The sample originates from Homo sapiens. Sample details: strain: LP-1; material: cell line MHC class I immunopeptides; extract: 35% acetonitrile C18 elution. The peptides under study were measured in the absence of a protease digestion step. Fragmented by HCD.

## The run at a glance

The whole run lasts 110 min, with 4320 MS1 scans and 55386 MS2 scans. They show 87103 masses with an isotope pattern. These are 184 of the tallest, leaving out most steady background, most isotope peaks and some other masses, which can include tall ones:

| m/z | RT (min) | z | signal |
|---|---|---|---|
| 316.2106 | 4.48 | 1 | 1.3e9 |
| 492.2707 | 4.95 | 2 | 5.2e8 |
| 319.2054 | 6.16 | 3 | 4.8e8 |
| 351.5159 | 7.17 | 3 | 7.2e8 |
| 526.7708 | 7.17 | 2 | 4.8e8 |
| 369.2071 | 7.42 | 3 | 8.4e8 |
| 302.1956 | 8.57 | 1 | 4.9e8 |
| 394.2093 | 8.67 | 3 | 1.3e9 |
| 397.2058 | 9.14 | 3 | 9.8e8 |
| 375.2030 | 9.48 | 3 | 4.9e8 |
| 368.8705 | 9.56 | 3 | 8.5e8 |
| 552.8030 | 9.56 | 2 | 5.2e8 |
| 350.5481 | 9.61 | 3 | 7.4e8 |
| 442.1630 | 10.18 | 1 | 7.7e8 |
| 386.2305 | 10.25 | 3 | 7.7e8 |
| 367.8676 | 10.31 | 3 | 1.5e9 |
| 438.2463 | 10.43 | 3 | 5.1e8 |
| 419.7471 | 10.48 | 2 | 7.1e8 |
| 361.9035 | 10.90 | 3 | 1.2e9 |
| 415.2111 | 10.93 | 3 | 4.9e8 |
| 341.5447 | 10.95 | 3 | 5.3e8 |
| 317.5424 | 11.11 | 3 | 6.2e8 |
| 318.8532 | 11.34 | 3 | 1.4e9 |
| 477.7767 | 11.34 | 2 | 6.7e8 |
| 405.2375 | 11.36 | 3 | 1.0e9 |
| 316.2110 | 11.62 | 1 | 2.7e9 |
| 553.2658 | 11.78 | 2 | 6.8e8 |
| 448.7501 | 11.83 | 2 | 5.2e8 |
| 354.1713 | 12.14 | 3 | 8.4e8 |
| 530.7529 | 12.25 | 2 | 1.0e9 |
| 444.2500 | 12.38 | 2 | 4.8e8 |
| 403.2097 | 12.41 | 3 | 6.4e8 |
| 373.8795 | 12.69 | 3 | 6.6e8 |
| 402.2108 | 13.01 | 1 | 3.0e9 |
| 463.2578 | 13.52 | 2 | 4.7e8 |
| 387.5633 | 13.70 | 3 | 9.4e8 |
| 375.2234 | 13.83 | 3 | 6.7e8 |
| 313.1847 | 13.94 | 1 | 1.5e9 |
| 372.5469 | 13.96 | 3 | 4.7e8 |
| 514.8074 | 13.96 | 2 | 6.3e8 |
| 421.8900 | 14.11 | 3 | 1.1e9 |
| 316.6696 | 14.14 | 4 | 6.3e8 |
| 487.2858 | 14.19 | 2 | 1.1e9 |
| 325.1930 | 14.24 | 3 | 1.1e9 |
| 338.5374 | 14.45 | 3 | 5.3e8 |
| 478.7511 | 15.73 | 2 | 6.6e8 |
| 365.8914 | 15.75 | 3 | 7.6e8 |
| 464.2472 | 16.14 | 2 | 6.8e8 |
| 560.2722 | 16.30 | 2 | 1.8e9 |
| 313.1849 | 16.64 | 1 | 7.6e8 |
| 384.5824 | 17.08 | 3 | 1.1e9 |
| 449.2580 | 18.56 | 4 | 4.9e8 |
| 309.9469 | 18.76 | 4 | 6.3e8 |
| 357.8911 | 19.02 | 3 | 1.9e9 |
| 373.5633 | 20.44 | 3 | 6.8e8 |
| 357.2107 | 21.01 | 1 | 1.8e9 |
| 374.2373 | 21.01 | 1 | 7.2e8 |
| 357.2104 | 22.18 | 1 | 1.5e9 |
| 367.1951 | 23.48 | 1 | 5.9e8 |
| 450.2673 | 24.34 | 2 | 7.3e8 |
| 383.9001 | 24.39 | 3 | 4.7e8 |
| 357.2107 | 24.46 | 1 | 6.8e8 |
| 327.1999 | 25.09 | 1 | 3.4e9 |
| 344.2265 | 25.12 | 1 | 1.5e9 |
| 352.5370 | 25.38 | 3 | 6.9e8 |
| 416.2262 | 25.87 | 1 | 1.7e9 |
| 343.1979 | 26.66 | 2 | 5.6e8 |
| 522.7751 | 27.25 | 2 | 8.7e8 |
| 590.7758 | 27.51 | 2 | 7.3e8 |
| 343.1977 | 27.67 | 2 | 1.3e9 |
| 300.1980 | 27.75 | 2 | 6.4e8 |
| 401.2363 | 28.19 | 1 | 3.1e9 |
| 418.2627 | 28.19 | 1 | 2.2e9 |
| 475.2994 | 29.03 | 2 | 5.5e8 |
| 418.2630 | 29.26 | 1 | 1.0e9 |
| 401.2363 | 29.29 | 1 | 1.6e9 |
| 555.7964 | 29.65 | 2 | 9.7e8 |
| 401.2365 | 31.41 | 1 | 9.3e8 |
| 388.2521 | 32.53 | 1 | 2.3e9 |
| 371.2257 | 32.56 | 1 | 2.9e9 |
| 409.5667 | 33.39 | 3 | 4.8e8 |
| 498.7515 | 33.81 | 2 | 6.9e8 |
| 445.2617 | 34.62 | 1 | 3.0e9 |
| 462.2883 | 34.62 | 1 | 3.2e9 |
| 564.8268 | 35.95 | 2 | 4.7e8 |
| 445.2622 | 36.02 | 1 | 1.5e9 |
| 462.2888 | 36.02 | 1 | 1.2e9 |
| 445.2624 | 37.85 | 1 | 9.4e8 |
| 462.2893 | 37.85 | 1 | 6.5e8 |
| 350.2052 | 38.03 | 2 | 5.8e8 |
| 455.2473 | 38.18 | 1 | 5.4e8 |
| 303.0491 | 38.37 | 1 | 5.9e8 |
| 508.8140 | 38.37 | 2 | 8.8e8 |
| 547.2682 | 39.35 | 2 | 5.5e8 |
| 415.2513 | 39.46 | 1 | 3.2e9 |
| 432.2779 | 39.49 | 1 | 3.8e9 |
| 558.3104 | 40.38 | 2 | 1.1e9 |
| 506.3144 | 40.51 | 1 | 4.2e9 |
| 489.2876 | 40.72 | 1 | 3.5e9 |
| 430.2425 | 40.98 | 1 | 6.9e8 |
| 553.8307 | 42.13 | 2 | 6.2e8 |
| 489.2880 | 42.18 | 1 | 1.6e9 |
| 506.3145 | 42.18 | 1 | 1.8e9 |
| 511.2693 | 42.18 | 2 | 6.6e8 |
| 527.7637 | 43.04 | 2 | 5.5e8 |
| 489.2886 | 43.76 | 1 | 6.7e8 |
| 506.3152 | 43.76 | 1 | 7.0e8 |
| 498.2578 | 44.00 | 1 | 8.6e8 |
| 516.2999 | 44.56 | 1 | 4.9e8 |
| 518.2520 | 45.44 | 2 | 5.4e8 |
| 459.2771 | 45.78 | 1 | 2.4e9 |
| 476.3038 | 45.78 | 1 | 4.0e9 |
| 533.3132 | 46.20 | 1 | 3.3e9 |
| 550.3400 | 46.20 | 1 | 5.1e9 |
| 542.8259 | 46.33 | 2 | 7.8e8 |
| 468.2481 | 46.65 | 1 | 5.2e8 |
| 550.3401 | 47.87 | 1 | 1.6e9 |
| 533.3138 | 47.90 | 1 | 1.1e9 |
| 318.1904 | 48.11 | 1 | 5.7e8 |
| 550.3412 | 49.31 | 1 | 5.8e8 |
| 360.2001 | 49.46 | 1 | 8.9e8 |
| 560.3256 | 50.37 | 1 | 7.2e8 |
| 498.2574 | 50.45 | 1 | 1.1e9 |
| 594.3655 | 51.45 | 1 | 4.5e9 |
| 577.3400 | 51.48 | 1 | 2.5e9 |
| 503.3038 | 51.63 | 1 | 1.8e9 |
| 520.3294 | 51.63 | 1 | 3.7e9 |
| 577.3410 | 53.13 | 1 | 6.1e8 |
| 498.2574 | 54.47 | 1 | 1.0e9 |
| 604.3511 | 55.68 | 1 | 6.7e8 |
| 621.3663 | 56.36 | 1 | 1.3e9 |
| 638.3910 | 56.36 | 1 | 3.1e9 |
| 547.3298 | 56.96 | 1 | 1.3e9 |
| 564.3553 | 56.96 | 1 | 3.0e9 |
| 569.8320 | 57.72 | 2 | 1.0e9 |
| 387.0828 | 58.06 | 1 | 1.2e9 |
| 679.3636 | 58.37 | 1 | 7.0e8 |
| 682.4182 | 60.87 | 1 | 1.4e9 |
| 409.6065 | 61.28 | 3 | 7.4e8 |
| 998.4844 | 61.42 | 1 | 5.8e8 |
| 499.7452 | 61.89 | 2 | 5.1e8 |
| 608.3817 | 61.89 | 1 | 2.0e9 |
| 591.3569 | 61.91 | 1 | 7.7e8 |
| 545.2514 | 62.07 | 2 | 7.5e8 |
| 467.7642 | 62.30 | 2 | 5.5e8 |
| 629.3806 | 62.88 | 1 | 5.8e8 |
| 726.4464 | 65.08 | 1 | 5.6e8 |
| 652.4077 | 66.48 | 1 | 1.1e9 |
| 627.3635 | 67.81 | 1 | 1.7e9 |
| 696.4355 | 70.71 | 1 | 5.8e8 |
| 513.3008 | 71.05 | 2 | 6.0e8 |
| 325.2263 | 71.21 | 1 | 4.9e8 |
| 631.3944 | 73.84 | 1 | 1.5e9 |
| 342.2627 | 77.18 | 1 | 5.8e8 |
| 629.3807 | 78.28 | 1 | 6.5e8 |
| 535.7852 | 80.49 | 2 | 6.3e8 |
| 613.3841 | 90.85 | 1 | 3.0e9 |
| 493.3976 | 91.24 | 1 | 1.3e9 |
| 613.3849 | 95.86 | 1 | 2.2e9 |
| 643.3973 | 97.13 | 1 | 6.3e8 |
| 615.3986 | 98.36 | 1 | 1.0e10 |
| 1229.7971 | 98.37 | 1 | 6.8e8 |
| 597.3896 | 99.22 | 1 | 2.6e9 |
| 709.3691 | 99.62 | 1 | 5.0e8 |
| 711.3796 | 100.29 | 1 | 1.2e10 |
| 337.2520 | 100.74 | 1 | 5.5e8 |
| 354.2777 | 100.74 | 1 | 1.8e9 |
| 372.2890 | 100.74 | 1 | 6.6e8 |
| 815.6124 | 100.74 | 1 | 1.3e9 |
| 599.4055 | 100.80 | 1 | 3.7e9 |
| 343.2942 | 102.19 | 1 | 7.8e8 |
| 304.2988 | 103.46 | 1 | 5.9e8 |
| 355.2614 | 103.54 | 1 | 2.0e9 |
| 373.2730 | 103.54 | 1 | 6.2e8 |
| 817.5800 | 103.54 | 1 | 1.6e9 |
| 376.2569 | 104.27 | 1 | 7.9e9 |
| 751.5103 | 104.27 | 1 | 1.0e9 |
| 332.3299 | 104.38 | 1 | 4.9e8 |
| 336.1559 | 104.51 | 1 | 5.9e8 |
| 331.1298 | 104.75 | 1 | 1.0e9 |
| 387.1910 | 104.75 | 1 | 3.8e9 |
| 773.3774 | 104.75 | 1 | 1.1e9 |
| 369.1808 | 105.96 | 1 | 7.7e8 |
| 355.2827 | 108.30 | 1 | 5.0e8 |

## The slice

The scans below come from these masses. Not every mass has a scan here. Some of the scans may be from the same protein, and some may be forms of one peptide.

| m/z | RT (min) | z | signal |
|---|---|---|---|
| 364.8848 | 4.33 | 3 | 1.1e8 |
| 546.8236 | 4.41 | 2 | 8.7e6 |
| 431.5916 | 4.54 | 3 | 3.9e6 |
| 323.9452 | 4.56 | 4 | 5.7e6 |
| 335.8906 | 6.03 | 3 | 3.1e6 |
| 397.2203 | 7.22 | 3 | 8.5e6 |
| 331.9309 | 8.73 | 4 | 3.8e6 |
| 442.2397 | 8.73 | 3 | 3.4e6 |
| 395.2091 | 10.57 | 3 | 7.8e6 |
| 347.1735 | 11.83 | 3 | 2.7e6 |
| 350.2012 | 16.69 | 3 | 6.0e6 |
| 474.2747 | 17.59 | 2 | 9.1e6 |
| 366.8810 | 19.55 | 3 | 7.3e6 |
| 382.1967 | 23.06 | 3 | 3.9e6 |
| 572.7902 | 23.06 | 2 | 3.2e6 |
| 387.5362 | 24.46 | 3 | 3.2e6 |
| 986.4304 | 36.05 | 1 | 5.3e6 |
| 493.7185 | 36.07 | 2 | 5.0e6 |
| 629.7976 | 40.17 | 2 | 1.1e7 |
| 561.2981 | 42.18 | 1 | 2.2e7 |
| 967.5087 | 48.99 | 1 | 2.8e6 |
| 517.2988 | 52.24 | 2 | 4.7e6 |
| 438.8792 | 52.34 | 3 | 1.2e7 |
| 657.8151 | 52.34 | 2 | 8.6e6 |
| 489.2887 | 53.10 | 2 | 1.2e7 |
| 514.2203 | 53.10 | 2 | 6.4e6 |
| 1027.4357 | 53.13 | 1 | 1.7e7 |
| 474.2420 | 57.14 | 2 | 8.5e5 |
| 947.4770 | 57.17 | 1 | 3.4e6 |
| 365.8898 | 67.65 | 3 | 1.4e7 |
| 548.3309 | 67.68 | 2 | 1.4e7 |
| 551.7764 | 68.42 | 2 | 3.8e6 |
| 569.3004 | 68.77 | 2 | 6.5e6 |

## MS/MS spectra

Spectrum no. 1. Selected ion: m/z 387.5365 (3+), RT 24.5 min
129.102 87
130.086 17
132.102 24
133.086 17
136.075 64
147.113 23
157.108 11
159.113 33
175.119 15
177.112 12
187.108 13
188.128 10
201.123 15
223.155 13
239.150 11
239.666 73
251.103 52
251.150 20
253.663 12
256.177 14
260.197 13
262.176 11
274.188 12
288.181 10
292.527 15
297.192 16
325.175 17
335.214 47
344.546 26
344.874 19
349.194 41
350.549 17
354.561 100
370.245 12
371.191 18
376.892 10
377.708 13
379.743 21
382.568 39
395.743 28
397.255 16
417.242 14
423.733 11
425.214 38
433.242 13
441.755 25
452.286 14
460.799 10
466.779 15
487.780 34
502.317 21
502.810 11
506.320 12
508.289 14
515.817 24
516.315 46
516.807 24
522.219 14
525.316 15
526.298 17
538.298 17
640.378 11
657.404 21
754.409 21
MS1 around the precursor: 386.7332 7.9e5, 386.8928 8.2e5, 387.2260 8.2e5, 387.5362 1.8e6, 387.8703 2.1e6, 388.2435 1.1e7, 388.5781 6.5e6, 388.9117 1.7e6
Interpreted peaks: {"147.11": "y1", "260.20": "y2", "397.26": "y3", "526.30": "y4", "754.41": "y6", "377.71": "y6²⁺", "441.76": "y7²⁺", "349.19": "y8³⁺", "522.22": "b4", "129.10": "y1-H2O", "130.09": "y1-NH3", "508.29": "y4-H2O", "433.24": "y7-NH3²⁺", "251.10": "a2", "136.08": "imm Y"}
Sequence: DYKDIEHLK, confident
From: SKA complex subunit 1 (SKA1, Q96BD8)

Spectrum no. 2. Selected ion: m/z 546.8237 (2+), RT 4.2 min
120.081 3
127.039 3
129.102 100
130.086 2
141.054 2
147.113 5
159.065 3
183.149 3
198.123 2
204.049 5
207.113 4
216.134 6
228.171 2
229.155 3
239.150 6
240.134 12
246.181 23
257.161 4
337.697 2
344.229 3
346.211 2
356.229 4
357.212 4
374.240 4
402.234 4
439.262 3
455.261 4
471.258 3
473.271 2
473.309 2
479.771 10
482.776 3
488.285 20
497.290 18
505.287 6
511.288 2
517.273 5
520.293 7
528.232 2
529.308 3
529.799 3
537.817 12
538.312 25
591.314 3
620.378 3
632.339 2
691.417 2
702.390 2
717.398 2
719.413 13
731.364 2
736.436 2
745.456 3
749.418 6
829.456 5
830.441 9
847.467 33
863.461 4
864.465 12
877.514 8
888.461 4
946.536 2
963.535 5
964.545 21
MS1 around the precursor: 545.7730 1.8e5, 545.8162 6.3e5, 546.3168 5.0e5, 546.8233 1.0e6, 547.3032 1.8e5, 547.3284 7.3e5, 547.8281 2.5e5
Interpreted peaks: {"246.18": "y2", "374.24": "y3", "473.31": "y4", "620.38": "y5", "749.42": "y6", "877.51": "y7", "439.26": "y7²⁺", "964.55": "y8", "482.78": "y8²⁺", "216.13": "b2", "344.23": "b3", "473.27": "b4", "719.41": "b6", "847.47": "b7", "488.29": "b8²⁺", "228.17": "y2-H2O", "229.16": "y2-NH3", "356.23": "y3-H2O", "357.21": "y3-NH3", "946.54": "y8-H2O", "198.12": "b2-H2O", "455.26": "b4-H2O", "829.46": "b7-H2O", "830.44": "b7-NH3", "479.77": "b8-NH3²⁺", "691.42": "a6", "537.82": "prec-H2O²⁺", "538.31": "prec-NH3²⁺", "257.16": "internal QK", "120.08": "imm F"}
Sequence: KSKEFVQKV, confident
From: Choline-phosphate cytidylyltransferase A (PCYT1A, P49585)

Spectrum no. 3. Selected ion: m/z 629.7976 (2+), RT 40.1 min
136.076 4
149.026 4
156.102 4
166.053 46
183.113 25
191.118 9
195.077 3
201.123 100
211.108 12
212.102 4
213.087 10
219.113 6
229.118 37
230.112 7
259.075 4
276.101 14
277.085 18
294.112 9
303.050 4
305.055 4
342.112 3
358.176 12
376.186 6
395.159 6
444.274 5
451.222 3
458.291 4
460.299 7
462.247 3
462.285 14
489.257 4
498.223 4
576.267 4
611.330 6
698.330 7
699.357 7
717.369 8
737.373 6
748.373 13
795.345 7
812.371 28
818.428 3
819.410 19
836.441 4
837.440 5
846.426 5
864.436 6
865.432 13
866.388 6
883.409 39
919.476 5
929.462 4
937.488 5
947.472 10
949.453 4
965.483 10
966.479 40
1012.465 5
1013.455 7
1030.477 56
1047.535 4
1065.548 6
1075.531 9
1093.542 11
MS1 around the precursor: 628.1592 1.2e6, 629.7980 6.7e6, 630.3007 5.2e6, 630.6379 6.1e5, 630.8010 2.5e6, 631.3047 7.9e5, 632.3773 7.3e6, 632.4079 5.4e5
Interpreted peaks: {"166.05": "y1", "294.11": "y2", "395.16": "y3", "698.33": "y5", "812.37": "y6", "883.41": "y7", "1030.48": "y8", "229.12": "b2", "376.19": "b3", "717.37": "b6", "864.44": "b7", "965.48": "b8", "1093.54": "b9", "230.11": "y2-CH4SO", "276.10": "y2-H2O", "277.09": "y2-NH3", "748.37": "y6-CH4SO", "795.35": "y6-NH3", "819.41": "y7-CH4SO", "866.39": "y7-NH3", "966.48": "y8-CH4SO", "1012.47": "y8-H2O", "1013.46": "y8-NH3", "211.11": "b2-H2O", "358.18": "b3-H2O", "699.36": "b6-H2O", "846.43": "b7-H2O", "947.47": "b8-H2O", "1075.53": "b9-H2O", "201.12": "a2", "836.44": "a7", "937.49": "a8", "1065.55": "a9", "191.12": "internal FA-CO", "219.11": "internal FA", "489.26": "internal FANR"}
Sequence: EVFANRFTQM(+15.99), confident
From: DENN domain-containing protein 5B (DENND5B, Q6ZUT9) (or a close relative)

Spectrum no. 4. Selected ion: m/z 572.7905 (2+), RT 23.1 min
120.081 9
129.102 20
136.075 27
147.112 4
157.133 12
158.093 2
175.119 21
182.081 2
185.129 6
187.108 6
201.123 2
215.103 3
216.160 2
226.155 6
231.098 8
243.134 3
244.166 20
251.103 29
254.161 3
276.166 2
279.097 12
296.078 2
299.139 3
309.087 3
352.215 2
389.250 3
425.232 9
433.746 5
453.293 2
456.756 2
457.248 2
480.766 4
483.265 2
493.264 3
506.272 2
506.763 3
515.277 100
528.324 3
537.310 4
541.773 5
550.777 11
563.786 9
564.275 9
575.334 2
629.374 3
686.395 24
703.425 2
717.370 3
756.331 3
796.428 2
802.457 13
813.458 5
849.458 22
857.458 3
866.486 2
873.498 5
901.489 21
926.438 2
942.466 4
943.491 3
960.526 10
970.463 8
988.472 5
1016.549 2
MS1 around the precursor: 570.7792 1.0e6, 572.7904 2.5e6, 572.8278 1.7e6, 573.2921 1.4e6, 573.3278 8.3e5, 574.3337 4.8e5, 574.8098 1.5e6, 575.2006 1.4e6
Interpreted peaks: {"175.12": "y1", "276.17": "y2", "389.25": "y3", "703.43": "y6", "352.22": "y6²⁺", "866.49": "y7", "433.75": "y7²⁺", "515.28": "y8²⁺", "279.10": "b2", "756.33": "b6", "970.46": "b8", "158.09": "y1-NH3", "528.32": "y4-NH3", "629.37": "y5-NH3", "686.40": "y6-NH3", "849.46": "y7-NH3", "425.23": "y7-NH3²⁺", "506.27": "y8-H2O²⁺", "506.76": "y8-NH3²⁺", "251.10": "a2", "942.47": "a8", "563.79": "prec-H2O²⁺", "564.28": "prec-NH3²⁺", "136.08": "imm Y"}
Sequence: DYYGTRLTR, confident
From: TM2 domain-containing protein 1 (TM2D1, Q9BX74)

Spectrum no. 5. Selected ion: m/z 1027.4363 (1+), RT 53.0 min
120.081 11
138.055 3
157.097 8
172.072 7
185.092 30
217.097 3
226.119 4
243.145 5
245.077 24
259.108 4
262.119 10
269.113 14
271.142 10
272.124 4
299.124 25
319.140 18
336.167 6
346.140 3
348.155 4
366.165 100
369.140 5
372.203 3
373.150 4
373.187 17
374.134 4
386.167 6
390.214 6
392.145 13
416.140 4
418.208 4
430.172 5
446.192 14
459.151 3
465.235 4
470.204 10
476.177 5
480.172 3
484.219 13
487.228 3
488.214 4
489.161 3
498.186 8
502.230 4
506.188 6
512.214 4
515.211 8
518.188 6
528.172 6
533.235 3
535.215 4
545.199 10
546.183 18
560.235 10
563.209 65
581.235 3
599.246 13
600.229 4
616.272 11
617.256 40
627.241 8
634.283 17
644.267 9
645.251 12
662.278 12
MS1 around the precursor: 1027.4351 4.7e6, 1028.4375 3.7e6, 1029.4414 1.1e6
Interpreted peaks: {"269.11": "y2", "366.17": "y3", "465.24": "y4", "245.08": "b2", "392.15": "b3", "506.19": "b4", "563.21": "b5", "662.28": "b6", "348.16": "y3-H2O", "489.16": "b4-NH3", "545.20": "b5-H2O", "546.18": "b5-NH3", "644.27": "b6-H2O", "645.25": "b6-NH3", "535.22": "a5", "634.28": "a6", "157.10": "internal GV", "172.07": "internal NG", "185.09": "internal PS", "262.12": "internal FN", "271.14": "internal NGV", "319.14": "internal FNG", "418.21": "internal FNGV", "120.08": "imm F"}
Sequence: DEFNGVPSY, confident
From: SKA complex subunit 1 (SKA1, Q96BD8)

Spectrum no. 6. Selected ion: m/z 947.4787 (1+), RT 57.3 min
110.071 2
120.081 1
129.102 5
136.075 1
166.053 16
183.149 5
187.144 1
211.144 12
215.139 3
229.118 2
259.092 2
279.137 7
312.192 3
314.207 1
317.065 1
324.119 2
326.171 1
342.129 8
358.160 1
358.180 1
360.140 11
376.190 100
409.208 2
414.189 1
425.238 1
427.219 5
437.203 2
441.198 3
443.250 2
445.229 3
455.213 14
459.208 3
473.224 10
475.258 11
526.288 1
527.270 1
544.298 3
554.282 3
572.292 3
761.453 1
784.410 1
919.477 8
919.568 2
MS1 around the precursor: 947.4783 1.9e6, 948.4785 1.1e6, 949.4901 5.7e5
Interpreted peaks: {"166.05": "y1", "279.14": "y2", "376.19": "y3", "475.26": "y4", "259.09": "b2", "360.14": "b3", "473.22": "b4", "572.29": "b5", "215.14": "y2-CH4SO", "312.19": "y3-CH4SO", "358.18": "y3-H2O", "455.21": "b4-H2O", "554.28": "b5-H2O", "445.23": "a4", "544.30": "a5", "183.15": "internal PL-CO", "211.14": "internal PL", "314.21": "internal TIV", "443.25": "internal ETIV"}
Sequence: EETIVPLM(+15.99), confident
From: Centrosome-associated protein 350 (CEP350, Q5VT06)

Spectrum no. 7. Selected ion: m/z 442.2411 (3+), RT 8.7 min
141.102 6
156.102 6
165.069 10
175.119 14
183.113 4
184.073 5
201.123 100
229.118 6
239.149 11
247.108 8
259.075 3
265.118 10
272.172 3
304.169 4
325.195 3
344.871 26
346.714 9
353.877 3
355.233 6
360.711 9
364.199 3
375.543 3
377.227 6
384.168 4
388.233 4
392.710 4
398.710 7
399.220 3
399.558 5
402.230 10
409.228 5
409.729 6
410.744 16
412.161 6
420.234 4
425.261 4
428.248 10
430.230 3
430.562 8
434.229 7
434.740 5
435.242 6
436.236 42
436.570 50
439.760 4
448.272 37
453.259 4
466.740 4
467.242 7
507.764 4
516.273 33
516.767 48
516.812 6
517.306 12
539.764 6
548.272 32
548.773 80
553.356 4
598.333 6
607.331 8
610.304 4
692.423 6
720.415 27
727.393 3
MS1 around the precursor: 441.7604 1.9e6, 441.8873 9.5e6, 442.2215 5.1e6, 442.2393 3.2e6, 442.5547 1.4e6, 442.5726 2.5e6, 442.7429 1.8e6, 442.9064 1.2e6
Interpreted peaks: {"175.12": "y1", "425.26": "y3", "553.36": "y4", "355.23": "y5²⁺", "448.27": "y6²⁺", "344.87": "y7³⁺", "598.33": "y8²⁺", "439.76": "y6-NH3²⁺", "412.16": "b3-H2O", "265.12": "a2", "436.24": "prec-H2O³⁺", "436.57": "prec-H2O³⁺ iso1"}
Sequence: EYHWRKHLR, confident
From: RE1-silencing transcription factor (REST, Q13127)

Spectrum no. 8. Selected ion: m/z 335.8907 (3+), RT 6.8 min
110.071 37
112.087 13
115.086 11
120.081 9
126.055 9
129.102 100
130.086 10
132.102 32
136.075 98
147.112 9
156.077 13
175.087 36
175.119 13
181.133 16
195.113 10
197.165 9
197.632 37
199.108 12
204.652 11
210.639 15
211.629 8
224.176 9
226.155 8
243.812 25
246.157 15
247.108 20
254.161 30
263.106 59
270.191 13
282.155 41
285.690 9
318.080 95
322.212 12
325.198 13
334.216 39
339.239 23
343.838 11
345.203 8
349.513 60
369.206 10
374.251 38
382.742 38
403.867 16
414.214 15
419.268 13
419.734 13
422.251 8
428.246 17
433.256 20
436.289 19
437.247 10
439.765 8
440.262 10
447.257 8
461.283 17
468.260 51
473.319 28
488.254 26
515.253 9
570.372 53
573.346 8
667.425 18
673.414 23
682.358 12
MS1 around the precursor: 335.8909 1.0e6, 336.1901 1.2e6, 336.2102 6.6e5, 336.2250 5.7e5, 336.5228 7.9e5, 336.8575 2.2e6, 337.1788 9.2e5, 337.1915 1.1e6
Interpreted peaks: {"147.11": "y1", "374.25": "y3", "473.32": "y4", "570.37": "y5", "285.69": "y5²⁺", "667.43": "y6", "334.22": "y6²⁺", "382.74": "y7²⁺", "339.24": "b3", "436.29": "b4", "129.10": "y1-H2O", "130.09": "y1-NH3", "224.18": "b2-H2O", "322.21": "b3-NH3", "419.27": "b4-NH3", "112.09": "imm R-NH3"}
Sequence: KLPPPVARK, confident
From: Adenomatous polyposis coli protein (APC, P25054)
Another precursor seems to contribute: APRPPPKPM(+15.99), charge 3, m/z 336.19; its peaks: y2 263.11, b3 325.20, b4 422.25, y4 488.25, y6 682.36

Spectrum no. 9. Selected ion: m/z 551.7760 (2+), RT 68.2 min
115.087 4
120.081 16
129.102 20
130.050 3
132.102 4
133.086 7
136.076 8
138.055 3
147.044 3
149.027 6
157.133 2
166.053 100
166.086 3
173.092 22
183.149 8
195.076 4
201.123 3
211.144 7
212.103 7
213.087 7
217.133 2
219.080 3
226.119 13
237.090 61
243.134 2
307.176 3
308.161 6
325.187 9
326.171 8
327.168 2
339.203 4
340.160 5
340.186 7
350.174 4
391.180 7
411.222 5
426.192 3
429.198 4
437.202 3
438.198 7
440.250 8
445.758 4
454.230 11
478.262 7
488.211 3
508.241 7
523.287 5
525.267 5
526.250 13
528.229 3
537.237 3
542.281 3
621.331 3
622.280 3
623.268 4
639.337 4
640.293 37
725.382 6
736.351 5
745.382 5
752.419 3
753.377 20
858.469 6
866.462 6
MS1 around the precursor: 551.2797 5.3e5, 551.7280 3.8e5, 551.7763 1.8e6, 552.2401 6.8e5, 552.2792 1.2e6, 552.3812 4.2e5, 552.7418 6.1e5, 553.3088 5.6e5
Interpreted peaks: {"166.05": "y1", "237.09": "y2", "350.17": "y3", "212.10": "b2", "325.19": "b3", "454.23": "b4", "525.27": "b5", "640.29": "b6", "753.38": "b7", "866.46": "b8", "173.09": "y2-CH4SO", "219.08": "y2-H2O", "195.08": "b2-NH3", "307.18": "b3-H2O", "308.16": "b3-NH3", "437.20": "b4-NH3", "508.24": "b5-NH3", "622.28": "b6-H2O", "623.27": "b6-NH3", "736.35": "b7-NH3", "725.38": "a7", "183.15": "internal PL-CO", "211.14": "internal PL", "243.13": "internal LE", "340.19": "internal PLE", "411.22": "internal PLEA", "429.20": "internal LEAD", "526.25": "internal PLEAD", "639.34": "internal PLEADI"}
Sequence: NPLEADILAM(+15.99), confident
From: Zinc finger MYM-type protein 3 (ZMYM3, Q14202)

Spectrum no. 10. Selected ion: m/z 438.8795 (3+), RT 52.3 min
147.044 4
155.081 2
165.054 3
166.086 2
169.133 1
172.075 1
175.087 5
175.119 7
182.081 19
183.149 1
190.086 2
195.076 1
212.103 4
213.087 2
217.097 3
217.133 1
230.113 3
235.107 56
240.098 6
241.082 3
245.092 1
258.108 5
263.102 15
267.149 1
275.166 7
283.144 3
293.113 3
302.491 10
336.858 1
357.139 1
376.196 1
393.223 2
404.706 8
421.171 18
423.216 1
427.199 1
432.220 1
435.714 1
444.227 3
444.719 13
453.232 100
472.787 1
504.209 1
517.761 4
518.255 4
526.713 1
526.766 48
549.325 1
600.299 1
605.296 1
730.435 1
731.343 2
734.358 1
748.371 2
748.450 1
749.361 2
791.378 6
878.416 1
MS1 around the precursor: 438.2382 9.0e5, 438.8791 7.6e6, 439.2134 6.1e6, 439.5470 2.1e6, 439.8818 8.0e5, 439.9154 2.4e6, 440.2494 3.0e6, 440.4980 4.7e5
Interpreted peaks: {"175.12": "y1", "393.22": "y3", "549.33": "y4", "275.17": "y4²⁺", "376.20": "y6²⁺", "404.71": "y7²⁺", "453.23": "y8²⁺", "302.49": "y8³⁺", "526.77": "y9²⁺", "600.30": "y10²⁺", "263.10": "b2", "734.36": "y6-NH3", "791.38": "y7-NH3", "444.23": "y8-H2O²⁺", "444.72": "y8-NH3²⁺", "517.76": "y9-H2O²⁺", "518.26": "y9-NH3²⁺", "245.09": "b2-H2O", "235.11": "a2", "155.08": "internal PG", "357.14": "internal PGSD"}
Sequence: DFFPGSDRFAR, confident
From: PRA1 family protein 3 (ARL6IP5, O75915)

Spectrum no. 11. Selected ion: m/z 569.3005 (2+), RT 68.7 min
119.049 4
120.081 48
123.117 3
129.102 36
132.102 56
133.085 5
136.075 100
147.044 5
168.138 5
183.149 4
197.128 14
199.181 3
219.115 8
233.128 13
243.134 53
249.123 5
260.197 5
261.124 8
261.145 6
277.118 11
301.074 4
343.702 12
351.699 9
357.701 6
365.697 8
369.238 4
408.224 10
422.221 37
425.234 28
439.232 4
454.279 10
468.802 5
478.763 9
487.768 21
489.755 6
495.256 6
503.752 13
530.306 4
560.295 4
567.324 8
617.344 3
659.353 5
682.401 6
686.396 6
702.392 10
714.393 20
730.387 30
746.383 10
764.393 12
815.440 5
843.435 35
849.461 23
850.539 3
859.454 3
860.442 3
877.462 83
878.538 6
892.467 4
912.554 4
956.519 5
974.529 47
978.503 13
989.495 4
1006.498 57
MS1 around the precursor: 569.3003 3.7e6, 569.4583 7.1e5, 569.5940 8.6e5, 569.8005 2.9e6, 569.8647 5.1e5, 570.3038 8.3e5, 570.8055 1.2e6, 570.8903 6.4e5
Interpreted peaks: {"132.10": "y1", "261.15": "y2", "764.39": "y6", "974.53": "y8", "487.77": "y8²⁺", "261.12": "b2", "530.31": "b4", "659.35": "b5", "730.39": "b6", "365.70": "b6²⁺", "877.46": "b7", "439.23": "b7²⁺", "1006.50": "b8", "503.75": "b8²⁺", "243.13": "y2-H2O", "746.38": "y6-H2O", "956.52": "y8-H2O", "478.76": "y8-H2O²⁺", "233.13": "a2", "702.39": "a6", "849.46": "a7", "978.50": "a8", "560.30": "prec-H2O²⁺", "249.12": "internal FE-CO", "277.12": "internal FE", "567.32": "internal PLREA", "714.39": "internal PLREAF", "120.08": "imm F", "136.08": "imm Y"}
Sequence: YPLREAFEL, confident
From: DENN domain-containing protein 5B (DENND5B, Q6ZUT9)

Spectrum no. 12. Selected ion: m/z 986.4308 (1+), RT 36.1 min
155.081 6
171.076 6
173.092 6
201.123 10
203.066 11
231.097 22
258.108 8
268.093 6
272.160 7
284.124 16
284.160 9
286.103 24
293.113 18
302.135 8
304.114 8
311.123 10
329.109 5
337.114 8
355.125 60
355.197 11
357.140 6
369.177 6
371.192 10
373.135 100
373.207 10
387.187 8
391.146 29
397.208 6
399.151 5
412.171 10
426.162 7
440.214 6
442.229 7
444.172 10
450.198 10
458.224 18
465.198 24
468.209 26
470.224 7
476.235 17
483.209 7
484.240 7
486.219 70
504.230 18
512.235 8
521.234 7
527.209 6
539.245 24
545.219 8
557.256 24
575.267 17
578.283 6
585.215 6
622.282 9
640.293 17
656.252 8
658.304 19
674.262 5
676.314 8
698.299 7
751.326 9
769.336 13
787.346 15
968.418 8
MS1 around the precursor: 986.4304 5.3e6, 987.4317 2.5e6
Interpreted peaks: {"311.12": "y2", "412.17": "y3", "483.21": "y4", "203.07": "b2", "304.11": "b3", "391.15": "b4", "504.23": "b5", "575.27": "b6", "676.31": "b7", "293.11": "y2-H2O", "465.20": "y4-H2O", "578.28": "y5-H2O", "373.14": "b4-H2O", "486.22": "b5-H2O", "557.26": "b6-H2O", "658.30": "b7-H2O", "787.35": "b8-H2O", "476.24": "a5", "968.42": "prec-H2O", "155.08": "internal AT-H2O", "173.09": "internal AT", "201.12": "internal SI", "231.10": "internal TE", "272.16": "internal SIA", "284.12": "internal ATE-H2O", "302.14": "internal ATE", "373.21": "internal TSIA"}
Sequence: DSTSIATEY, confident
From: Centrosome-associated protein 350 (CEP350, Q5VT06)

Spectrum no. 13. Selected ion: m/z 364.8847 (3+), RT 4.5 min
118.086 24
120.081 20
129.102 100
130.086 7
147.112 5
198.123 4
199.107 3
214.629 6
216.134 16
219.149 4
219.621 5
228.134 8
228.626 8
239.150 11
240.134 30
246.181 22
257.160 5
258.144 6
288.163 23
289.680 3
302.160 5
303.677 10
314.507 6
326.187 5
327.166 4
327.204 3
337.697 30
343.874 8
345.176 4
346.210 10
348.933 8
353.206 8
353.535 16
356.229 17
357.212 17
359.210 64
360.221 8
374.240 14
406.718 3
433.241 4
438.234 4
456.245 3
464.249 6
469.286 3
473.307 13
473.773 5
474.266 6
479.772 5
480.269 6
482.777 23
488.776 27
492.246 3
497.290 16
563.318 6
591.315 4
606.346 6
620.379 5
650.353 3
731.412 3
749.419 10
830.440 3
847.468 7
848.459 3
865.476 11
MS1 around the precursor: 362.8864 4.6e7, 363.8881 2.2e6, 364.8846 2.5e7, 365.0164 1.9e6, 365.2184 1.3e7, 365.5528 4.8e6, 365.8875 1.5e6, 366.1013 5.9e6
Same neutral mass as scan 2, at another charge and at about the same time. The peaks in common include scan 2's b2, b7, y2, y3, y4, y5, y6 and y8²⁺.
Interpreted peaks: {"118.09": "y1", "246.18": "y2", "374.24": "y3", "473.31": "y4", "620.38": "y5", "749.42": "y6", "482.78": "y8²⁺", "216.13": "b2", "847.47": "b7", "356.23": "y3-H2O", "357.21": "y3-NH3", "731.41": "y6-H2O", "473.77": "y8-H2O²⁺", "474.27": "y8-NH3²⁺", "198.12": "b2-H2O", "199.11": "b2-NH3", "327.20": "b3-NH3", "456.25": "b4-NH3", "228.13": "b4-H2O²⁺", "228.63": "b4-NH3²⁺", "302.16": "b5-NH3²⁺", "830.44": "b7-NH3", "479.77": "b8-NH3²⁺", "359.21": "prec-NH3³⁺", "327.17": "internal SKE-H2O", "345.18": "internal SKE", "492.25": "internal SKEF", "120.08": "imm F"}
Sequence: KSKEFVQKV, confident
From: Choline-phosphate cytidylyltransferase A (PCYT1A, P49585)

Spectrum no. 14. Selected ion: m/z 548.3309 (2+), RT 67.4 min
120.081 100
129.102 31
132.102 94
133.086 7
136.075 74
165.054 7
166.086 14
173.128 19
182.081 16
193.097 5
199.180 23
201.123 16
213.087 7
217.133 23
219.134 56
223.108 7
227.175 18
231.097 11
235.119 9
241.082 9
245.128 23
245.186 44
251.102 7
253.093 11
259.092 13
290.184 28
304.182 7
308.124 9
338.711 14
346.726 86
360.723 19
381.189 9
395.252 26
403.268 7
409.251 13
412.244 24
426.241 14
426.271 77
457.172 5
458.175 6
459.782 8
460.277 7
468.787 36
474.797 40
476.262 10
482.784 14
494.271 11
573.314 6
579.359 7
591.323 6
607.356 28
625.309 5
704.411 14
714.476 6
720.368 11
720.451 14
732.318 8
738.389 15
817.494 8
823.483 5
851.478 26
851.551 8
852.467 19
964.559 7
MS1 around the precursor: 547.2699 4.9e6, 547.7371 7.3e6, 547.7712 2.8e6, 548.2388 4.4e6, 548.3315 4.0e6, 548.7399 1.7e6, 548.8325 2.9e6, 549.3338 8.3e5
Interpreted peaks: {"132.10": "y1", "245.19": "y2", "714.48": "y6", "426.27": "y7²⁺", "474.80": "y8²⁺", "245.13": "b2", "625.31": "b5", "738.39": "b6", "851.48": "b7", "426.24": "b7²⁺", "964.56": "b8", "482.78": "b8²⁺", "227.18": "y2-H2O", "217.13": "a2", "823.48": "a7", "381.19": "internal HDK", "494.27": "internal HDKL", "591.32": "internal PHDKL", "704.41": "internal PHDKLL", "120.08": "imm F"}
Sequence: FPHDKLLLL, confident
From: Pre-rRNA-processing protein TSR1 homolog (TSR1, Q2NL82)

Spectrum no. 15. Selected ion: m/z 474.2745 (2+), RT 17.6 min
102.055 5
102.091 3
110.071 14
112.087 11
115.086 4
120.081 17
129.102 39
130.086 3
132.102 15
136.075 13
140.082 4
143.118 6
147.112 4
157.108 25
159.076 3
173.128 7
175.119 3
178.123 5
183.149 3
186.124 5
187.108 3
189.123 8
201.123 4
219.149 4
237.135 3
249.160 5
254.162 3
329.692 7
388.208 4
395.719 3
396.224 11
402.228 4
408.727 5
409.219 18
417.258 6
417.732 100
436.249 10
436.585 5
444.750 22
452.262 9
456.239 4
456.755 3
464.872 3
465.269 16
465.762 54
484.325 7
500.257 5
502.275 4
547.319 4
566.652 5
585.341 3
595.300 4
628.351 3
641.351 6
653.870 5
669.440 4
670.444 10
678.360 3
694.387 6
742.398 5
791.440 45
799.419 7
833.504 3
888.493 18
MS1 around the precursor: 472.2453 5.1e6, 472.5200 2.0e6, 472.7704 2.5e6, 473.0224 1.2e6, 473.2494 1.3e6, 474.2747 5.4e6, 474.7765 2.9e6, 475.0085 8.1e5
Interpreted peaks: {"132.10": "y1", "189.12": "y2", "547.32": "y5", "694.39": "y6", "791.44": "y7", "396.22": "y7²⁺", "254.16": "b2", "502.28": "b4", "329.69": "b5²⁺", "408.73": "b7²⁺", "237.14": "b2-NH3", "641.35": "b5-NH3", "742.40": "b6-NH3", "799.42": "b7-NH3", "465.27": "prec-H2O²⁺", "465.76": "prec-NH3²⁺", "112.09": "imm R-NH3", "120.08": "imm F"}
Sequence: RPFTRTGL, confident
From: Disco-interacting protein 2 homolog A (DIP2A, Q14689)

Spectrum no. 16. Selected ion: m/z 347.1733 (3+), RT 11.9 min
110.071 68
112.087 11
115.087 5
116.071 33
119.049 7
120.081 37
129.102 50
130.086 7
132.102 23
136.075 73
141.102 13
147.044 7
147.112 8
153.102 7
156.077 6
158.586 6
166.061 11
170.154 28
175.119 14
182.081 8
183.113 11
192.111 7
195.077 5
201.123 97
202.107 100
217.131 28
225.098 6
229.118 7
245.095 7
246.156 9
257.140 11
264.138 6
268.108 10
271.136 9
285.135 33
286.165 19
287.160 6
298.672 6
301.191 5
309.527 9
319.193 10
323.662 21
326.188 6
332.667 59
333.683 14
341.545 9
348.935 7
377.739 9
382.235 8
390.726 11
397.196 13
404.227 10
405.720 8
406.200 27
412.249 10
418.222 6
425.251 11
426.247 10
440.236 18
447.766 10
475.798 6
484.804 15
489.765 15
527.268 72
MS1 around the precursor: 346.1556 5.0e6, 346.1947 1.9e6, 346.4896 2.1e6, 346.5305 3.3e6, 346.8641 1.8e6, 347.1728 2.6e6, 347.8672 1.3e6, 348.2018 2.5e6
Interpreted peaks: {"175.12": "y1", "246.16": "y2", "192.11": "y3²⁺", "440.24": "y4", "527.27": "y5", "264.14": "y5²⁺", "332.67": "y6²⁺", "406.20": "y7²⁺", "271.14": "y7³⁺", "229.12": "b2", "323.66": "y6-H2O²⁺", "397.20": "y7-H2O²⁺", "201.12": "a2", "110.07": "imm H", "112.09": "imm R-NH3", "120.08": "imm F"}
Sequence: DLFHSGHAR, confident
From: Choline-phosphate cytidylyltransferase A (PCYT1A, P49585) (or a close relative)

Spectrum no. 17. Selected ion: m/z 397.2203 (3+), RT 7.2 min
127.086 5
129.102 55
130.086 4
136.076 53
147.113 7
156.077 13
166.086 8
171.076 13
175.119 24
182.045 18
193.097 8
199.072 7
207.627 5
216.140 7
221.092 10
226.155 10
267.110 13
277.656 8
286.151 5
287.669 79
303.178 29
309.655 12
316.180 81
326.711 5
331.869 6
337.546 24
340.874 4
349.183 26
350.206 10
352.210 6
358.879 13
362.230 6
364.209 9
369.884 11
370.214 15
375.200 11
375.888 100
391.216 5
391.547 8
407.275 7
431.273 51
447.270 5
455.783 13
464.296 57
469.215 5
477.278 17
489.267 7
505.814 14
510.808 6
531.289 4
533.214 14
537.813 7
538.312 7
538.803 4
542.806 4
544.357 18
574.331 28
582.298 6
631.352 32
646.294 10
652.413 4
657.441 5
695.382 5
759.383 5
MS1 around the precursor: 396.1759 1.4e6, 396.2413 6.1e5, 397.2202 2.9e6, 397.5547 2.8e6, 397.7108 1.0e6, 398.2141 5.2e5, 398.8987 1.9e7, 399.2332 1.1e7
Interpreted peaks: {"175.12": "y1", "303.18": "y2", "431.27": "y3", "216.14": "y3²⁺", "544.36": "y4", "657.44": "y5", "407.28": "y6²⁺", "464.30": "y7²⁺", "537.81": "y8²⁺", "358.88": "y8³⁺", "533.21": "b4", "267.11": "b4²⁺", "646.29": "b5", "759.38": "b6", "286.15": "y2-NH3", "207.63": "y3-NH3²⁺", "455.78": "y7-NH3²⁺", "505.81": "y8-CH4SO²⁺", "199.07": "b2-CH4SO", "469.22": "b4-CH4SO", "582.30": "b5-CH4SO", "695.38": "b6-CH4SO", "375.89": "prec-CH4SO³⁺", "391.22": "prec-H2O³⁺", "391.55": "prec-NH3³⁺", "538.31": "y8²⁺ iso1"}
Sequence: DM(+15.99)NRLLKQR, confident
From: Kinesin-like protein KIF21A (KIF21A, Q7Z4S6)

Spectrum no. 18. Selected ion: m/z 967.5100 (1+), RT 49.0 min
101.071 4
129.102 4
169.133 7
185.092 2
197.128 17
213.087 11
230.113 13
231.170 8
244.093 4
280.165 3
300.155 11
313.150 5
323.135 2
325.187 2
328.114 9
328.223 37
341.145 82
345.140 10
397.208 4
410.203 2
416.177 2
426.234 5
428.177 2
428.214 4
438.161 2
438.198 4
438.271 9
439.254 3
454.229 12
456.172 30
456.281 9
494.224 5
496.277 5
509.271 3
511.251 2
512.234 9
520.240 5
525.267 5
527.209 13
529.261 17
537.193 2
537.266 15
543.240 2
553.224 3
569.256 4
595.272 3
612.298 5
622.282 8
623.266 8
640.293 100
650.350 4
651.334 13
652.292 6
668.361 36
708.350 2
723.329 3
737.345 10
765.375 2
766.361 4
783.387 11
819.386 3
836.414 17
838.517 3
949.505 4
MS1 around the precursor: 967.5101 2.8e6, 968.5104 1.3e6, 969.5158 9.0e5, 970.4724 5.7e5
Interpreted peaks: {"231.17": "y2", "328.22": "y3", "456.28": "y4", "668.36": "y6", "783.39": "y7", "300.16": "b3", "397.21": "b4", "512.23": "b5", "640.29": "b6", "737.35": "b7", "836.41": "b8", "438.27": "y4-H2O", "439.25": "y4-NH3", "650.35": "y6-H2O", "651.33": "y6-NH3", "765.38": "y7-H2O", "766.36": "y7-NH3", "494.22": "b5-H2O", "622.28": "b6-H2O", "623.27": "b6-NH3", "819.39": "b8-NH3", "612.30": "a6", "949.51": "prec-H2O", "169.13": "internal PV-CO", "185.09": "internal DP-CO", "197.13": "internal PV", "213.09": "internal DP", "244.09": "internal DQ", "325.19": "internal QPV", "328.11": "internal DPD", "341.15": "internal PDQ", "438.20": "internal PDQP", "456.17": "internal DPDQ", "537.27": "internal PDQPV", "101.07": "imm Q"}
Sequence: IADPDQPVL, confident
From: Tetratricopeptide repeat protein 13 (TTC13, Q8NBP0)

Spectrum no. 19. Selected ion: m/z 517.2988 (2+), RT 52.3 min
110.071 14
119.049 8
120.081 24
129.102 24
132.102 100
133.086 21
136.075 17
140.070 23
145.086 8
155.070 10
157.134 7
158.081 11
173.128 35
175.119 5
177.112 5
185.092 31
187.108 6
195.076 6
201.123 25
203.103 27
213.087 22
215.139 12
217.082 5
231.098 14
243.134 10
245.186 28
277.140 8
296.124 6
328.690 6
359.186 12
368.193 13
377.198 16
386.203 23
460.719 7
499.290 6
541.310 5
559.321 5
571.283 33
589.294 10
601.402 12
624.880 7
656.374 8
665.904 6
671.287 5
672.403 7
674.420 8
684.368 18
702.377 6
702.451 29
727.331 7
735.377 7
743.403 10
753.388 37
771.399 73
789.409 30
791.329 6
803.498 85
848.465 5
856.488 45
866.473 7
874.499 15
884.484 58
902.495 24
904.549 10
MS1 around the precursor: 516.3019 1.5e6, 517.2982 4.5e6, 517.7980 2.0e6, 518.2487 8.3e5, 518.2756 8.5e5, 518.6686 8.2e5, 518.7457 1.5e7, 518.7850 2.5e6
Interpreted peaks: {"132.10": "y1", "245.19": "y2", "601.40": "y5", "702.45": "y6", "803.50": "y7", "904.55": "y8", "231.10": "b2", "589.29": "b5", "702.38": "b6", "789.41": "b7", "902.50": "b8", "213.09": "b2-H2O", "571.28": "b5-H2O", "684.37": "b6-H2O", "771.40": "b7-H2O", "386.20": "b7-H2O²⁺", "884.48": "b8-H2O", "203.10": "a2", "874.50": "a8", "173.13": "internal IS-CO", "201.12": "internal IS"}
Sequence: ETTTRISLL, confident
From: FIGNL1-interacting regulator of recombination and mitosis (FIRRM, Q9NSG2)

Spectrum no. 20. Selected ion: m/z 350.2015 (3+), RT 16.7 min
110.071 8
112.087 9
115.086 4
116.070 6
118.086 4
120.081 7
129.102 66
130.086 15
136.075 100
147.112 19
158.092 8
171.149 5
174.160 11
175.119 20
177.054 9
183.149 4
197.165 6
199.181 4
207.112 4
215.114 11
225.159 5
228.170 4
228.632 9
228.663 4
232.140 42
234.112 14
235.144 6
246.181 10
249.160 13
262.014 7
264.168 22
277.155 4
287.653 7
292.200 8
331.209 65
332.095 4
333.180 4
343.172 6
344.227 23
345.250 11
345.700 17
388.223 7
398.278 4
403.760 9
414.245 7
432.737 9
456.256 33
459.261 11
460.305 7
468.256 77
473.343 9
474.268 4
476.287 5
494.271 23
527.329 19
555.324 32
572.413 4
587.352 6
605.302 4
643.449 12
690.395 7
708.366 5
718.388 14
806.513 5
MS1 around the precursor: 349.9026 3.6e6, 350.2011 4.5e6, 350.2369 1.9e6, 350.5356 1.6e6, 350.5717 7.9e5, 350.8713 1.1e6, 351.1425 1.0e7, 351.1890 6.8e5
Interpreted peaks: {"175.12": "y1", "232.14": "y2", "331.21": "y3", "494.27": "y4", "708.37": "y6", "432.74": "y7²⁺", "468.26": "y8²⁺", "456.26": "b4", "228.63": "b4²⁺", "555.32": "b5", "718.39": "b6", "158.09": "y1-NH3", "215.11": "y2-NH3", "527.33": "a5", "690.40": "a6", "343.17": "internal ARD", "112.09": "imm R-NH3", "136.08": "imm Y"}
Sequence: LARDVYVGR, confident
From: Beta-1,3-N-acetylglucosaminyltransferase manic fringe (MFNG, O00587)
Another precursor seems to contribute: KLYAVKVVK, charge 3, m/z 349.90; its peaks: y1 147.11, y2 246.18, y3 345.25, y4 473.34, b4 476.29, y5 572.41, y6 643.45, y7 806.51

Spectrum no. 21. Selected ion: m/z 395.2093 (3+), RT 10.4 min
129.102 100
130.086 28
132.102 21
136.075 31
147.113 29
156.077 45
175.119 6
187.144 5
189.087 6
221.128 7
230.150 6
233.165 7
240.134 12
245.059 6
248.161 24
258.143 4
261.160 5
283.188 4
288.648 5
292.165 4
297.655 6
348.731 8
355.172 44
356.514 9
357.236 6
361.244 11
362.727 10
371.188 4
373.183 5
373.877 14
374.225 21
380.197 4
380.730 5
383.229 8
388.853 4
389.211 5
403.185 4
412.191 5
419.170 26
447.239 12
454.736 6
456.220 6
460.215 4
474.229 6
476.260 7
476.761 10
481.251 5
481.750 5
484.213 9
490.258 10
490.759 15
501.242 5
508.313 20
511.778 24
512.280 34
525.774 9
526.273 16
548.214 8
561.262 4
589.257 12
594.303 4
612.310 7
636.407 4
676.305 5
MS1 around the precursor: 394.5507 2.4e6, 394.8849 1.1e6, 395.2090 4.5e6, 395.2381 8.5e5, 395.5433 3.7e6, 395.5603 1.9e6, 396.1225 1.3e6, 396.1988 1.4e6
Interpreted peaks: {"147.11": "y1", "248.16": "y2", "361.24": "y3", "508.31": "y4", "636.41": "y5", "383.23": "y6²⁺", "419.17": "b3", "548.21": "b4", "676.31": "b5", "412.19": "b6²⁺", "129.10": "y1-H2O", "130.09": "y1-NH3", "230.15": "y2-H2O", "374.23": "y6-H2O²⁺", "355.17": "b3-CH4SO", "484.21": "b4-CH4SO", "612.31": "b5-CH4SO", "403.19": "b6-H2O²⁺", "373.88": "prec-CH4SO³⁺"}
Sequence: RM(+15.99)DEKFLTK, confident
From: Centrosome-associated protein 350 (CEP350, Q5VT06)
Another precursor seems to contribute: DTRSEFYKH, charge 3, m/z 394.86; its peaks: y1 156.08, b3 373.18, b4 460.22, b5 589.26, y4 594.30

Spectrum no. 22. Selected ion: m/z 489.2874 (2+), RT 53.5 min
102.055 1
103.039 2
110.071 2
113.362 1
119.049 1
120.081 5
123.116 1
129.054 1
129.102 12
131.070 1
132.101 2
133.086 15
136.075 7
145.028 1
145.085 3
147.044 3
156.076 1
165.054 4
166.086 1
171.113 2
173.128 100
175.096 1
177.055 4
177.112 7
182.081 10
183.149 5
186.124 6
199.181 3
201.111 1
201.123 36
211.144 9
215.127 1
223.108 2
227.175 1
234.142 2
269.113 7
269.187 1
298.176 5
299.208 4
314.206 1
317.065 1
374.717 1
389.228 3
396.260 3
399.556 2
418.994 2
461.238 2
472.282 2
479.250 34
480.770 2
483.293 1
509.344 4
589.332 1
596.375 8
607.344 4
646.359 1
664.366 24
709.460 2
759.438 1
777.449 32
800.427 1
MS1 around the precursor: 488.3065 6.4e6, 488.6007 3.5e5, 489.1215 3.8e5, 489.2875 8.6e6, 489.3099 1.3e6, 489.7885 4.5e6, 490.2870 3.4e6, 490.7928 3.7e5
Interpreted peaks: {"182.08": "y1", "269.11": "y2", "479.25": "y4", "607.34": "y5", "664.37": "y6", "777.45": "y7", "389.23": "y7²⁺", "201.12": "b2", "314.21": "b3", "596.38": "b6", "709.46": "b7", "461.24": "y4-H2O", "589.33": "y5-H2O", "646.36": "y6-H2O", "759.44": "y7-H2O", "173.13": "a2", "480.77": "prec-NH3²⁺", "171.11": "internal LG", "183.15": "internal PL-CO", "186.12": "internal GK", "199.18": "internal LL-CO", "211.14": "internal PL", "227.18": "internal LL", "298.18": "internal PLS", "299.21": "internal LGK", "396.26": "internal LGKP", "136.08": "imm Y"}
Sequence: SLLGKPLSY, confident
From: Potassium voltage-gated channel subfamily KQT member 5 (KCNQ5, Q9NR82)

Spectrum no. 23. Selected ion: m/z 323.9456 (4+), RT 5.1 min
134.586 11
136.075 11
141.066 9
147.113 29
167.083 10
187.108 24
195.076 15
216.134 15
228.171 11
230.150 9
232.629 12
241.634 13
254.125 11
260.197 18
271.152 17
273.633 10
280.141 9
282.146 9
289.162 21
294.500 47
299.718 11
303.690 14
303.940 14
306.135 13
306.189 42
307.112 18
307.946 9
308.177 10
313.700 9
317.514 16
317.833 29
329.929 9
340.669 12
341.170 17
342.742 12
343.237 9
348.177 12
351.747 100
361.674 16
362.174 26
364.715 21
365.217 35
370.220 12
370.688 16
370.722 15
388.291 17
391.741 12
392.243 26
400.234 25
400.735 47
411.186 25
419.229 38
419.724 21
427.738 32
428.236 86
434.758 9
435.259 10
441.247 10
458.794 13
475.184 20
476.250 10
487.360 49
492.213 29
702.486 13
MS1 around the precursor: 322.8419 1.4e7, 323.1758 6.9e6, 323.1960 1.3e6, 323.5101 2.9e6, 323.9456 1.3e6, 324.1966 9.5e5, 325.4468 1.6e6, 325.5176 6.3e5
Interpreted peaks: {"147.11": "y1", "260.20": "y2", "388.29": "y3", "487.36": "y4", "702.49": "y6", "351.75": "y6²⁺", "458.79": "y8²⁺", "230.15": "b2", "492.21": "b4", "299.72": "y5-NH3²⁺", "342.74": "y6-H2O²⁺", "343.24": "y6-NH3²⁺", "475.18": "b4-NH3", "307.95": "prec-CH4SO⁴⁺"}
Sequence: KTM(+15.99)DVSKVKLK, confident
From: RE1-silencing transcription factor (REST, Q13127)

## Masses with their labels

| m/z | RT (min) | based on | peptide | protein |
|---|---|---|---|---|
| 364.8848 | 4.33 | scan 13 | KSKEFVQKV | PCYT1A |
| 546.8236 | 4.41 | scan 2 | KSKEFVQKV | PCYT1A |
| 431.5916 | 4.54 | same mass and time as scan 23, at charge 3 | KTM(+15.99)DVSKVKLK | REST |
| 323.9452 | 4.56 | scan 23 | KTM(+15.99)DVSKVKLK | REST |
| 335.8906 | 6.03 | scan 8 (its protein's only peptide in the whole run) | KLPPPVARK | APC (rests on one peptide) |
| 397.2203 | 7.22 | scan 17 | DM(+15.99)NRLLKQR | KIF21A |
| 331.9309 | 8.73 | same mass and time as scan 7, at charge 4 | EYHWRKHLR | REST |
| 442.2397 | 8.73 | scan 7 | EYHWRKHLR | REST |
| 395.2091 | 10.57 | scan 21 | RM(+15.99)DEKFLTK | CEP350 |
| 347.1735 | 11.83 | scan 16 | DLFHSGHAR | PCYT1A (or a close relative) |
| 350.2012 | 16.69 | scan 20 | LARDVYVGR | MFNG |
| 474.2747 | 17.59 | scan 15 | RPFTRTGL | DIP2A |
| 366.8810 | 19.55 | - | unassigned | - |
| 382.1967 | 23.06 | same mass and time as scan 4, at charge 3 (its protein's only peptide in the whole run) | DYYGTRLTR | TM2D1 (rests on one peptide) |
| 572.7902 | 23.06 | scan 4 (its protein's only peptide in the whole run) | DYYGTRLTR | TM2D1 (rests on one peptide) |
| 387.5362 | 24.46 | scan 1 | DYKDIEHLK | SKA1 |
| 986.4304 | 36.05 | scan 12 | DSTSIATEY | CEP350 |
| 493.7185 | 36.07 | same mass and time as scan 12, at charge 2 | DSTSIATEY | CEP350 |
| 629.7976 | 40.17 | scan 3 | EVFANRFTQM(+15.99) | DENND5B (or a close relative) |
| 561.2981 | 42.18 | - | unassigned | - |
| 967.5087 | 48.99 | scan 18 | IADPDQPVL | TTC13 |
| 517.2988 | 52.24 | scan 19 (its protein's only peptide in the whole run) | ETTTRISLL | FIRRM (rests on one peptide) |
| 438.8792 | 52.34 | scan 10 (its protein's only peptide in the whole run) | DFFPGSDRFAR | ARL6IP5 (rests on one peptide) |
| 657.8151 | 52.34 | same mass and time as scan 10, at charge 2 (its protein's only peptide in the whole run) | DFFPGSDRFAR | ARL6IP5 (rests on one peptide) |
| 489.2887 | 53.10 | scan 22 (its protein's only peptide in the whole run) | SLLGKPLSY | KCNQ5 (rests on one peptide) |
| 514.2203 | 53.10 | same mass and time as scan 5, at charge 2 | DEFNGVPSY | SKA1 |
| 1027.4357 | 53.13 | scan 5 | DEFNGVPSY | SKA1 |
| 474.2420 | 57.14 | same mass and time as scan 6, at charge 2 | EETIVPLM(+15.99) | CEP350 |
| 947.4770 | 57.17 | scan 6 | EETIVPLM(+15.99) | CEP350 |
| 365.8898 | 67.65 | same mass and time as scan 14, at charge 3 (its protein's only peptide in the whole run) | FPHDKLLLL | TSR1 (rests on one peptide) |
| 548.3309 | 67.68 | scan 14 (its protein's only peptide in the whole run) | FPHDKLLLL | TSR1 (rests on one peptide) |
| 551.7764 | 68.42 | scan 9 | NPLEADILAM(+15.99) | ZMYM3 |
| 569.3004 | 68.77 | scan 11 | YPLREAFEL | DENND5B |

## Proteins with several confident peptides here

- Scans 1 and 5: 2 peptides of SKA complex subunit 1 (SKA1, Q96BD8). These scans cover residues 80-88 and 143-151 of its 255 residues.
- Scans 2, 13 and 16: 2 peptides of Choline-phosphate cytidylyltransferase A (PCYT1A, P49585). These scans cover residues 86-94 and 259-267 of its 367 residues. 1 of the peptides could also come from a close relative.
- Scans 3 and 11: 2 peptides of DENN domain-containing protein 5B (DENND5B, Q6ZUT9). These scans cover residues 269-277 and 504-513 of its 1274 residues. 1 of the peptides could also come from a close relative.
- Scans 6, 12 and 21: 3 peptides of Centrosome-associated protein 350 (CEP350, Q5VT06). These scans cover residues 1598-1606, 1852-1860 and 2892-2899 of its 3117 residues.
- Scans 7 and 23: 2 peptides of RE1-silencing transcription factor (REST, Q13127). These scans cover residues 260-268 and 418-428 of its 1097 residues.